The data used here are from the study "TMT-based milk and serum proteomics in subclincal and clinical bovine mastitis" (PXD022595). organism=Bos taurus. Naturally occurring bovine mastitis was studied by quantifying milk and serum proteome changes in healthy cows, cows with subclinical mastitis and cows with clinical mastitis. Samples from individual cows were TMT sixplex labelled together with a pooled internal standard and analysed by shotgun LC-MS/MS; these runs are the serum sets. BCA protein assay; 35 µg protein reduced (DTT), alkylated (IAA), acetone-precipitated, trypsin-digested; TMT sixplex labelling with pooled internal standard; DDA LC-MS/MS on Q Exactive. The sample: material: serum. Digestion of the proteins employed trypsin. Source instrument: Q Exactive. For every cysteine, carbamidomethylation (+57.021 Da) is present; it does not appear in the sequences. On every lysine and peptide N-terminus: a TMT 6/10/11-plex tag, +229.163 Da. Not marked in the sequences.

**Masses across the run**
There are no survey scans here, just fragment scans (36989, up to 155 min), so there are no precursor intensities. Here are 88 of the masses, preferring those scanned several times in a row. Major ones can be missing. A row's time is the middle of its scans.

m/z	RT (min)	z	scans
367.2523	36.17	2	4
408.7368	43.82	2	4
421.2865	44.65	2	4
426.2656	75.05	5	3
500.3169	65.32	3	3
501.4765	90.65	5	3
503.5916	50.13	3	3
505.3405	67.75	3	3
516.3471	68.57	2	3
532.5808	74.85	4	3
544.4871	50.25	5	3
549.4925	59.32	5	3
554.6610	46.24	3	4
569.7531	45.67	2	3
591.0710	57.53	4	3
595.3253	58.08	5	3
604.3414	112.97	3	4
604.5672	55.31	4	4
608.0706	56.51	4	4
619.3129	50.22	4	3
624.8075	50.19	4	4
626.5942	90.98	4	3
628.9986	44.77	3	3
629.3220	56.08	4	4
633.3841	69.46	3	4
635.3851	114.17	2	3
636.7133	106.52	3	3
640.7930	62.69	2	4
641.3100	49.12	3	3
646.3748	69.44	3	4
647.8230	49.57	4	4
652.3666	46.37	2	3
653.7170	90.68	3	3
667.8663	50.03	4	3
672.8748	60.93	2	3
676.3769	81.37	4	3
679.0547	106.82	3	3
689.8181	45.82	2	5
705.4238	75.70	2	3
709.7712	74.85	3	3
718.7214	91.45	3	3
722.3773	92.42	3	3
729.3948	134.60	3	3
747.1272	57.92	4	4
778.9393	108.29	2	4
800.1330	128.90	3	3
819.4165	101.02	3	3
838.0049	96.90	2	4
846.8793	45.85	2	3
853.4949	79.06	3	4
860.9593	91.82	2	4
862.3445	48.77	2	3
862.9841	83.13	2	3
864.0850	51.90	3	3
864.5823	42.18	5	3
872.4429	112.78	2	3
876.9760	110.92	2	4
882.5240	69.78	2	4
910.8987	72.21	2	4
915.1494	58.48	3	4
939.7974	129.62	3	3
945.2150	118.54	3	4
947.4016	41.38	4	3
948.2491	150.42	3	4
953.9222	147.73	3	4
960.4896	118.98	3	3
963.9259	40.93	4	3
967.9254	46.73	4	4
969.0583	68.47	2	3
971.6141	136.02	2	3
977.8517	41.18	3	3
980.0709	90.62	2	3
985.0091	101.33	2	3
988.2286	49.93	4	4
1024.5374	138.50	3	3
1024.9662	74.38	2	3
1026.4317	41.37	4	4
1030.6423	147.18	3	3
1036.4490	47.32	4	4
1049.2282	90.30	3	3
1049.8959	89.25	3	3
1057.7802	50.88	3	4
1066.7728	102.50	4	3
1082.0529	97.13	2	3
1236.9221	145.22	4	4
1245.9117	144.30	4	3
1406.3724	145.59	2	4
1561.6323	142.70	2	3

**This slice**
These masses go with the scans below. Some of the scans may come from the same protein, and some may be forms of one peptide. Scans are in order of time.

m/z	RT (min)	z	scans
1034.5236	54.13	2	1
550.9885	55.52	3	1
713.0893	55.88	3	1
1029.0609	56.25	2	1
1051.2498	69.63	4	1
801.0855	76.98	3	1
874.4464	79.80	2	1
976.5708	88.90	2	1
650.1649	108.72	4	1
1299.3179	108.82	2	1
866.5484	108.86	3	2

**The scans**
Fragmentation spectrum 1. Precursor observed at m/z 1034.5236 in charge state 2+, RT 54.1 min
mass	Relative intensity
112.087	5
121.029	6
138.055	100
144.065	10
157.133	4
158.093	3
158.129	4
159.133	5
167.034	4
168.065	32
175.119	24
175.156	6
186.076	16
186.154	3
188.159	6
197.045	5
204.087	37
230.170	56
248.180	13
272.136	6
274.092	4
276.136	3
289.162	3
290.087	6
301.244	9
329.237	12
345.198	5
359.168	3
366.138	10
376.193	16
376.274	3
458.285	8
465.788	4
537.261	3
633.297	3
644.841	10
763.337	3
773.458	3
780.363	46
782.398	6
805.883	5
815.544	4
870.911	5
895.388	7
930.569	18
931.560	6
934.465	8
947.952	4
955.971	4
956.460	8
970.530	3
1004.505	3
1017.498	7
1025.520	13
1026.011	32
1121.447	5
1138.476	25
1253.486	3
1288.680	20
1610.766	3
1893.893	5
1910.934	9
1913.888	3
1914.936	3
Potential peptides:
1. VEKDNEDFQESNR | 99%
Assignments:
m/z 112.087: Imm-R-NH3
m/z 158.093: y1-NH3
m/z 175.119: y1
m/z 230.170: tag ion
m/z 272.136: y2-NH3
m/z 276.136: internal FQ
m/z 289.162: y2
m/z 301.244: a1
m/z 329.237: b1
m/z 359.168: y3-NH3
m/z 376.193: y3
m/z 458.285: b2
m/z 633.297: y5
m/z 644.841: b7 2+
m/z 763.337: y6-NH3
m/z 780.363: y6
m/z 782.398: b9 2+
m/z 805.883: y11 2+
m/z 815.544: b3
m/z 895.388: y7
m/z 930.569: b4
m/z 1025.520: p-H2O 2+
m/z 1026.011: p-NH3 2+
m/z 1121.447: y9-NH3
m/z 1138.476: y9
m/z 1253.486: y10
m/z 1288.680: b7
m/z 1610.766: y11
m/z 1893.893: b12

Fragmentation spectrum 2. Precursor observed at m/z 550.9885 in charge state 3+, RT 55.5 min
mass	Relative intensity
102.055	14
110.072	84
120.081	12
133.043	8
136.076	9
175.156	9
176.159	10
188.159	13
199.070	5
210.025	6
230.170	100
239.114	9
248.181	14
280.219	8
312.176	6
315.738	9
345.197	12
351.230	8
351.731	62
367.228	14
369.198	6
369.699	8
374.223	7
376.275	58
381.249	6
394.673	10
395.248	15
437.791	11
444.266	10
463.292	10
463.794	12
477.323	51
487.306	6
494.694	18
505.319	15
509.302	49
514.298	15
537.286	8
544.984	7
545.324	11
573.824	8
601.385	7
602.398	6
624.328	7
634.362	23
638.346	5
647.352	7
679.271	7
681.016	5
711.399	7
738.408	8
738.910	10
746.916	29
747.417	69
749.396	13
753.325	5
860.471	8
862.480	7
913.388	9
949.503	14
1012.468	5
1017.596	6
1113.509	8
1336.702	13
Potential peptides:
1. KDSLDEEK | 99%
Assignments:
m/z 102.055: Imm-E
m/z 230.170: tag ion
m/z 351.731: b2 2+
m/z 376.275: y1
m/z 395.248: b3 2+
m/z 487.306: y2-H2O
m/z 505.319: y2
m/z 509.302: b5 2+
m/z 544.984: p-H2O 3+
m/z 573.824: b6 2+
m/z 634.362: y3
m/z 638.346: b7 2+
m/z 749.396: y4
m/z 862.480: y5
m/z 949.503: y6
m/z 1017.596: b5
Likely also present: GSYSCEVTHEGSTVTK [z=4] - b2 374.223, y2 477.323, b3 537.286, b6 913.388, b7 1012.468, b8 1113.509

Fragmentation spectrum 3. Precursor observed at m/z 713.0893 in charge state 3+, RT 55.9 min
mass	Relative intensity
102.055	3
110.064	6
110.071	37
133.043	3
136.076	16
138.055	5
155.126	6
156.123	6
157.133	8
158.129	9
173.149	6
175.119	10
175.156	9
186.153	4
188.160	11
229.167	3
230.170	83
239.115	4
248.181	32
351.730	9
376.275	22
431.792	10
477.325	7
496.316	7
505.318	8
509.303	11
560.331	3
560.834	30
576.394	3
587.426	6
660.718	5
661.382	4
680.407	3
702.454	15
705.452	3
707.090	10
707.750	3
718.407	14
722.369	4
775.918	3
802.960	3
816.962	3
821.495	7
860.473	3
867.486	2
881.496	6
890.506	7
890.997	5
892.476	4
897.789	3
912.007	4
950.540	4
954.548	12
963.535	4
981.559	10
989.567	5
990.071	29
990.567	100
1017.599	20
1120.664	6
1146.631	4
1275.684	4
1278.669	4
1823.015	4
Against scan 2, the neutral mass is about 486.30 Da heavier. Recurring here: that scan's b2 2+, b5, b5 2+, y1 and y2. Shifted by that mass, divided by the ion's charge: that scan's b7 2+ to 881.496 (b9 2+ here), y3 to 1120.664 (y5 here).
Potential peptides:
1. KDSLDEEKEK | 99%
Assignments:
m/z 102.055: Imm-E
m/z 230.170: tag ion
m/z 351.730: b2 2+
m/z 376.275: y1
m/z 431.792: y3 2+
m/z 496.316: y4 2+
m/z 505.318: y2
m/z 509.303: b5 2+
m/z 560.834: y5 2+
m/z 587.426: b1
m/z 702.454: b2
m/z 707.090: p-H2O 3+
m/z 718.407: y8 2+
m/z 775.918: y9 2+
m/z 881.496: b9 2+
m/z 1017.599: b5
m/z 1120.664: y5
m/z 1146.631: b6
m/z 1275.684: b7

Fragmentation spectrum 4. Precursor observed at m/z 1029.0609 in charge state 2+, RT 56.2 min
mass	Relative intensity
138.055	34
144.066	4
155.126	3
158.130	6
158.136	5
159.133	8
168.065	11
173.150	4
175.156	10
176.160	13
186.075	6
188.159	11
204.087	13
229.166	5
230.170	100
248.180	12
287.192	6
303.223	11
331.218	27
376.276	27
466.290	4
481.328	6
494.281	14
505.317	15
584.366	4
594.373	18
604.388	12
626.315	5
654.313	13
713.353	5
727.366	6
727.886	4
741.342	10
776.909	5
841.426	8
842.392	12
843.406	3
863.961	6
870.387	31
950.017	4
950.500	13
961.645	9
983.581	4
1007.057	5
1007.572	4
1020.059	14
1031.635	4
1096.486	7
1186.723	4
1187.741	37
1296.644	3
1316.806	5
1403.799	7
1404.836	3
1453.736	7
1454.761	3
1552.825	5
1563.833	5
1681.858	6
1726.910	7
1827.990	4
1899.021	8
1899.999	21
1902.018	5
Potential peptides:
1. TYCSEPEKVEK | 99%
Assignments:
m/z 230.170: tag ion
m/z 303.223: a1
m/z 331.218: b1
m/z 376.276: y1
m/z 466.290: a2
m/z 494.281: b2
m/z 505.317: y2
m/z 594.373: y6 2+
m/z 604.388: y3
m/z 626.315: a3
m/z 654.313: b3
m/z 713.353: a4
m/z 727.366: b8 2+
m/z 741.342: b4
m/z 776.909: b9 2+
m/z 841.426: b10 2+
m/z 842.392: a5
m/z 863.961: y10 2+
m/z 870.387: b5
m/z 961.645: y4
m/z 1020.059: p-H2O 2+
m/z 1096.486: b7
m/z 1187.741: y6
m/z 1403.799: y8
m/z 1453.736: b8
m/z 1552.825: b9
m/z 1563.833: y9
m/z 1681.858: b10
m/z 1726.910: y10

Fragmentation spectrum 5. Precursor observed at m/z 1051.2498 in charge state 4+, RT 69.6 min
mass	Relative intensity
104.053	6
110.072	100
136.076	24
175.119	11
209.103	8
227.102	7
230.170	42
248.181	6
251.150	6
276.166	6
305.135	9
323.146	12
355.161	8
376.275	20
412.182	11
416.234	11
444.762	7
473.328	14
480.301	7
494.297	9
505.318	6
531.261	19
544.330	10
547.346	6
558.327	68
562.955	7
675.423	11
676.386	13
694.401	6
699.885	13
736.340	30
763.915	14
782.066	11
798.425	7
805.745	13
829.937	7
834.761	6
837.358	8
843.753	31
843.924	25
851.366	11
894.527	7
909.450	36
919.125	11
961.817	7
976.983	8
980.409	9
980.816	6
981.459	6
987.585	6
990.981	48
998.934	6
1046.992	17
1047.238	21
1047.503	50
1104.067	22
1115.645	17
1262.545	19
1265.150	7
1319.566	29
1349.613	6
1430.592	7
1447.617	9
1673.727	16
Potential peptides:
1. ADDKVQPGEQCMYILHANPEQGPGQEDSNCVTR | 99%
Assignments:
m/z 104.053: Imm-M
m/z 110.072: Imm-H
m/z 136.076: Imm-Y
m/z 175.119: y1
m/z 209.103: internal HA
m/z 227.102: internal PE
m/z 230.170: tag ion
m/z 251.150: internal LH
m/z 276.166: y2
m/z 323.146: internal HAN
m/z 355.161: internal PEQ
m/z 412.182: internal QPGE
m/z 416.234: b2
m/z 444.762: b4 2+
m/z 494.297: b5 2+
m/z 531.261: b3
m/z 558.327: b6 2+
m/z 699.885: b9 2+
m/z 736.340: y6
m/z 763.915: b10 2+
m/z 782.066: b16 3+
m/z 805.745: b17 3+
m/z 837.358: y15 2+
m/z 843.753: b18 3+
m/z 843.924: b11 2+
m/z 851.366: y7
m/z 909.450: b12 2+
m/z 919.125: b20 3+
m/z 961.817: b21 3+
m/z 980.409: y8
m/z 980.816: b22 3+
m/z 987.585: b5
m/z 990.981: b13 2+
m/z 1046.992: p-NH3 4+
m/z 1047.238: p-NH3 4+ isotope
m/z 1104.067: b15 2+
m/z 1115.645: b6
m/z 1262.545: y11
m/z 1319.566: y12
m/z 1430.592: y13-NH3
m/z 1447.617: y13
m/z 1673.727: y15

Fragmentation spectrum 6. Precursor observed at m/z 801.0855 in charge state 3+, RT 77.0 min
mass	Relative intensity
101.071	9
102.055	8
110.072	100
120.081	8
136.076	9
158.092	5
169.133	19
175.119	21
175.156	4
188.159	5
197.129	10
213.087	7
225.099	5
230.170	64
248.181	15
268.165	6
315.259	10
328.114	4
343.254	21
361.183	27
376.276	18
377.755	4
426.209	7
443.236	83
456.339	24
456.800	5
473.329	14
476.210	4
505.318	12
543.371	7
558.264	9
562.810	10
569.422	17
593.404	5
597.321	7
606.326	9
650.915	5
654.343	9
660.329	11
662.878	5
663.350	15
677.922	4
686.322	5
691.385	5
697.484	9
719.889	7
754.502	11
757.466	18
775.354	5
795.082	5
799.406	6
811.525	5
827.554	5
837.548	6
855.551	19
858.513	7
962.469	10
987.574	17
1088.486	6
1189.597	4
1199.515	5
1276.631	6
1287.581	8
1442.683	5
Potential peptides:
1. LISVDTEHSNIYLQN(deam)GPNR selected as M+1 | 90%
Assignments:
m/z 101.071: Imm-Q
m/z 102.055: Imm-E
m/z 110.072: Imm-H
m/z 136.076: Imm-Y
m/z 158.092: y1-NH3
m/z 175.119: y1
m/z 225.099: internal HS
m/z 230.170: tag ion
m/z 315.259: a1
m/z 343.254: b1
m/z 426.209: y4-NH3
m/z 443.236: y4
m/z 456.339: b2
m/z 543.371: b3
m/z 558.264: y5
m/z 562.810: b8 2+
m/z 597.321: b9-H2O 2+
m/z 606.326: b9 2+
m/z 654.343: b10-H2O 2+
m/z 663.350: b10 2+
m/z 686.322: y6
m/z 719.889: b11 2+
m/z 757.466: b5
m/z 795.082: p-NH3 3+
m/z 799.406: y7
m/z 858.513: b6
m/z 962.469: y8
m/z 1189.597: y10
m/z 1276.631: y11

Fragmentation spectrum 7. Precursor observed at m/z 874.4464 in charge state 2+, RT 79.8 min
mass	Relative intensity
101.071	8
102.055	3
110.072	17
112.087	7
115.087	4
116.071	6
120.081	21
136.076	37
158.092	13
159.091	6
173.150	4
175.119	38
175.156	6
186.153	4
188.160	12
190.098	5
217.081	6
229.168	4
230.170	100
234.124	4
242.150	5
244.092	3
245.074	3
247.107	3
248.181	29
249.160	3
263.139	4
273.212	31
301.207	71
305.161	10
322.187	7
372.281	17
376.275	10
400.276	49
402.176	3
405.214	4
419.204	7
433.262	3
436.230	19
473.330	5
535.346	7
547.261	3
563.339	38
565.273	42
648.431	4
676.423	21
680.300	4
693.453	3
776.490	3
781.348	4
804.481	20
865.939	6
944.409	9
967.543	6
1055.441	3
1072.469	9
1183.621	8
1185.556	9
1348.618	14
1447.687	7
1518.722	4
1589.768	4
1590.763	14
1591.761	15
Potential peptides:
1. AVYLQYTDENFR | 99%
Assignments:
m/z 101.071: Imm-Q
m/z 102.055: Imm-E
m/z 112.087: Imm-R-NH3
m/z 120.081: Imm-F
m/z 136.076: Imm-Y
m/z 158.092: y1-NH3
m/z 175.119: y1
m/z 217.081: internal TD
m/z 230.170: tag ion
m/z 242.150: internal LQ
m/z 244.092: internal EN
m/z 245.074: internal DE
m/z 263.139: internal VY
m/z 273.212: a1
m/z 301.207: b1
m/z 305.161: y2-NH3
m/z 322.187: y2
m/z 372.281: a2
m/z 400.276: b2
m/z 405.214: internal YLQ
m/z 419.204: y3-NH3
m/z 436.230: y3
m/z 535.346: a3
m/z 547.261: y4-H2O
m/z 563.339: b3
m/z 565.273: y4
m/z 648.431: a4
m/z 676.423: b4
m/z 680.300: y5
m/z 776.490: a5
m/z 781.348: y6
m/z 804.481: b5
m/z 865.939: p-NH3 2+
m/z 944.409: y7
m/z 967.543: b6
m/z 1055.441: y8-NH3
m/z 1072.469: y8
m/z 1183.621: b8
m/z 1185.556: y9
m/z 1348.618: y10
m/z 1447.687: y11

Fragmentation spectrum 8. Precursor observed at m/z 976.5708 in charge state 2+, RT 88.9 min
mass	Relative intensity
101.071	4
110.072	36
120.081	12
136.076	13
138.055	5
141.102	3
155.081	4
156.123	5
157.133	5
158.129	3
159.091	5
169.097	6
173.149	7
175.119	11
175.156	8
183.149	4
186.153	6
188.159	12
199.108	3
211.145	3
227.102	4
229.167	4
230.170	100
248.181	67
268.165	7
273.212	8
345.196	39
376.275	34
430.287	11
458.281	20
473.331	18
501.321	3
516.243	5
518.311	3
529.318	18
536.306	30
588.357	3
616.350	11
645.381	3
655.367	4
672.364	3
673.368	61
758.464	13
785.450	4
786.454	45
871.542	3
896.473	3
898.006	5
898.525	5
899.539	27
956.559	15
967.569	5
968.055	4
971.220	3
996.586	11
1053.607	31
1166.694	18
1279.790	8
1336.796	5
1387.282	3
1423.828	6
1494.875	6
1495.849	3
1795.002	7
Potential peptides:
1. DIASGLIGPLIHCK | 99%
Assignments:
m/z 110.072: Imm-H
m/z 155.081: internal GP
m/z 183.149: internal PL-CO
m/z 211.145: internal PL
m/z 230.170: tag ion
m/z 268.165: internal IGP
m/z 345.196: b1
m/z 376.275: y1
m/z 430.287: a2
m/z 458.281: b2
m/z 501.321: a3
m/z 529.318: b3
m/z 536.306: y2
m/z 588.357: a4
m/z 616.350: b4
m/z 655.367: b5-H2O
m/z 673.368: b5
m/z 758.464: a6
m/z 786.454: b6
m/z 871.542: a7
m/z 899.539: b7
m/z 956.559: b8
m/z 967.569: p-H2O 2+
m/z 968.055: p-NH3 2+
m/z 996.586: y6
m/z 1053.607: b9
m/z 1166.694: b10
m/z 1279.790: b11
m/z 1336.796: y10
m/z 1423.828: y11
m/z 1494.875: y12

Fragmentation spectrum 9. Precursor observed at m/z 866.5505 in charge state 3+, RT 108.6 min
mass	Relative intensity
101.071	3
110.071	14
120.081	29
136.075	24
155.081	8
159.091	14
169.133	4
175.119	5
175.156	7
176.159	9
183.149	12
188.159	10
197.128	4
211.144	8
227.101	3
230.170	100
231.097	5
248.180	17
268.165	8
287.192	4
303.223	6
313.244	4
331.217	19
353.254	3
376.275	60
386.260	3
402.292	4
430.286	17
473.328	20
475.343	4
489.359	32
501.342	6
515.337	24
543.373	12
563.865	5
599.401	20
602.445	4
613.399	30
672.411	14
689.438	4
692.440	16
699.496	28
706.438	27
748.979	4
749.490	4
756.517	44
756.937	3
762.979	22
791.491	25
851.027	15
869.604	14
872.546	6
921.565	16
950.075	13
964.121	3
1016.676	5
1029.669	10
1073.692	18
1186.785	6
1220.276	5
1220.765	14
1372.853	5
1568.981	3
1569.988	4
Potential peptides:
1. TVIEKPVWLGFLGPIIK | 99%
Assignments:
m/z 120.081: Imm-F
m/z 155.081: internal GP
m/z 159.091: Imm-W
m/z 169.133: internal PV-CO
m/z 183.149: internal PI-CO
m/z 197.128: internal PV
m/z 211.144: internal PI
m/z 230.170: tag ion
m/z 268.165: internal LGP
m/z 303.223: a1
m/z 331.217: b1
m/z 376.275: y1
m/z 402.292: a2
m/z 430.286: b2
m/z 489.359: y2
m/z 515.337: b5 2+
m/z 543.373: b3
m/z 563.865: b6 2+
m/z 602.445: y3
m/z 613.399: b7 2+
m/z 672.411: b4
m/z 699.496: y4
m/z 706.438: b8 2+
m/z 756.517: y5
m/z 762.979: b9 2+
m/z 791.491: b10 2+
m/z 869.604: y6
m/z 921.565: b12 2+
m/z 950.075: b13 2+
m/z 1016.676: y7
m/z 1029.669: b5
m/z 1073.692: y8
m/z 1186.785: y9
m/z 1372.853: y10
m/z 1568.981: y12
m/z 1569.988: y12 isotope

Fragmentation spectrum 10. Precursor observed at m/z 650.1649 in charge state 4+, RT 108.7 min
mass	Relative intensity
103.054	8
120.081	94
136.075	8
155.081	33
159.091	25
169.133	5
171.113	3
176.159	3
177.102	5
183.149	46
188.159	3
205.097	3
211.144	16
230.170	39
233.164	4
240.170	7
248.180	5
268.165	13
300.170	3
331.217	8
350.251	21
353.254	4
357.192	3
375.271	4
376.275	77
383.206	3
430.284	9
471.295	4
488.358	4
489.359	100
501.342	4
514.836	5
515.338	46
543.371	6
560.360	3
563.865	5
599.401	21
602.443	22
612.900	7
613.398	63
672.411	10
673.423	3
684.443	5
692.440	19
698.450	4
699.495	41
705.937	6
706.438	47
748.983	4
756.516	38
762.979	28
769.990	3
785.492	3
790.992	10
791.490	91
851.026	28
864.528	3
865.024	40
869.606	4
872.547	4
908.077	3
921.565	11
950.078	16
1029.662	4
The same neutral mass as scan 9, in a different charge state and at about the same time. Recurring here: that scan's b12 2+, b13 2+, y1, y2, y3, y4, y5 and y6.
Potential peptides:
1. TVIEKPVWLGFLGPIIK | 99%
Assignments:
m/z 120.081: Imm-F
m/z 155.081: internal GP
m/z 159.091: Imm-W
m/z 171.113: internal LG
m/z 177.102: internal GF-CO
m/z 183.149: internal PI-CO
m/z 205.097: internal GF
m/z 211.144: internal PI
m/z 230.170: tag ion
m/z 268.165: internal LGP
m/z 300.170: internal WL
m/z 331.217: b1
m/z 350.251: y4 2+
m/z 357.192: internal WLG
m/z 376.275: y1
m/z 383.206: internal PVW
m/z 430.284: b2
m/z 489.359: y2
m/z 515.338: b5 2+
m/z 543.371: b3
m/z 563.865: b6 2+
m/z 602.443: y3
m/z 613.398: b7 2+
m/z 672.411: b4
m/z 699.495: y4
m/z 706.438: b8 2+
m/z 756.516: y5
m/z 762.979: b9 2+
m/z 791.490: b10 2+
m/z 865.024: b11 2+
m/z 869.606: y6
m/z 921.565: b12 2+
m/z 950.078: b13 2+
m/z 1029.662: b5

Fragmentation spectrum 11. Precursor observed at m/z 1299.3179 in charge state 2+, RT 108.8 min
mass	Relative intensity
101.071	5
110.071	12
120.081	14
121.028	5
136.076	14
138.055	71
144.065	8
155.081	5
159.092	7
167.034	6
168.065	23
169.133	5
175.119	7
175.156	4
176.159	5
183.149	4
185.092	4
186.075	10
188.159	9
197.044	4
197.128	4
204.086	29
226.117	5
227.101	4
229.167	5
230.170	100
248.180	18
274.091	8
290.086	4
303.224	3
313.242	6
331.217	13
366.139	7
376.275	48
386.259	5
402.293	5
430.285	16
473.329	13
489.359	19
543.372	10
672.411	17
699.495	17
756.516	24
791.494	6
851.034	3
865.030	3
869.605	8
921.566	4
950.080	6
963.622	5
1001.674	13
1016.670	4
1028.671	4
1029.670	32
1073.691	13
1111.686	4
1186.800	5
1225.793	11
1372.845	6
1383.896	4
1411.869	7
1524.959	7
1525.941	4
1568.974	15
The same neutral mass as scan 9, in a different charge state and at about the same time. Recurring here: scan 9's y2, y4, y5, y6, y7, y8, y10 and y12.
Potential peptides:
1. TVIEKPVWLGFLGPIIK | 99%
Assignments:
m/z 120.081: Imm-F
m/z 155.081: internal GP
m/z 159.092: Imm-W
m/z 169.133: internal PV-CO
m/z 197.128: internal PV
m/z 230.170: tag ion
m/z 303.224: a1
m/z 331.217: b1
m/z 376.275: y1
m/z 402.293: a2
m/z 430.285: b2
m/z 489.359: y2
m/z 543.372: b3
m/z 672.411: b4
m/z 699.495: y4
m/z 756.516: y5
m/z 791.494: b10 2+
m/z 865.030: b11 2+
m/z 869.605: y6
m/z 921.566: b12 2+
m/z 950.080: b13 2+
m/z 963.622: y13 2+
m/z 1001.674: a5
m/z 1016.670: y7
m/z 1029.670: b5
m/z 1073.691: y8
m/z 1111.686: b16 2+
m/z 1225.793: b7
m/z 1372.845: y10
m/z 1411.869: b8
m/z 1524.959: b9
m/z 1568.974: y12

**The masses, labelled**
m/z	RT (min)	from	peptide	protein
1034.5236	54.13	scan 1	VEKDNEDFQESNR	ferroxidase (A0A3Q1NJB1)
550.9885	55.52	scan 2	KDSLDEEK	ferroxidase (A0A3Q1NJB1)
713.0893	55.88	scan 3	KDSLDEEKEK	ferroxidase (A0A3Q1NJB1)
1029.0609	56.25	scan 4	TYCSEPEKVEK	ferroxidase (A0A3Q1NJB1)
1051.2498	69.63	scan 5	ADDKVQPGEQCMYILHANPEQGPGQEDSNCVTR	ferroxidase (A0A3Q1NJB1)
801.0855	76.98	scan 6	LISVDTEHSNIYLQN(deam)GPNR selected as M+1	ferroxidase (A0A3Q1NJB1)
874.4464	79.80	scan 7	AVYLQYTDENFR	ferroxidase (A0A3Q1NJB1)
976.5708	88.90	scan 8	DIASGLIGPLIHCK	ferroxidase (A0A3Q1NJB1)
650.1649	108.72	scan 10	TVIEKPVWLGFLGPIIK	ferroxidase (A0A3Q1NJB1)
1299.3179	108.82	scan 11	TVIEKPVWLGFLGPIIK	ferroxidase (A0A3Q1NJB1)
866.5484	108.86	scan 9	TVIEKPVWLGFLGPIIK	ferroxidase (A0A3Q1NJB1)

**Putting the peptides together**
- Scans 1, 2, 3, 4, 5, 6, 7, 8, 9, 10 and 11: 9 peptides of ferroxidase (CP, A0A3Q1NJB1). These scans cover residues 44-62, 70-98, 145-177, 188-211 and 238-258 of its 1060 residues.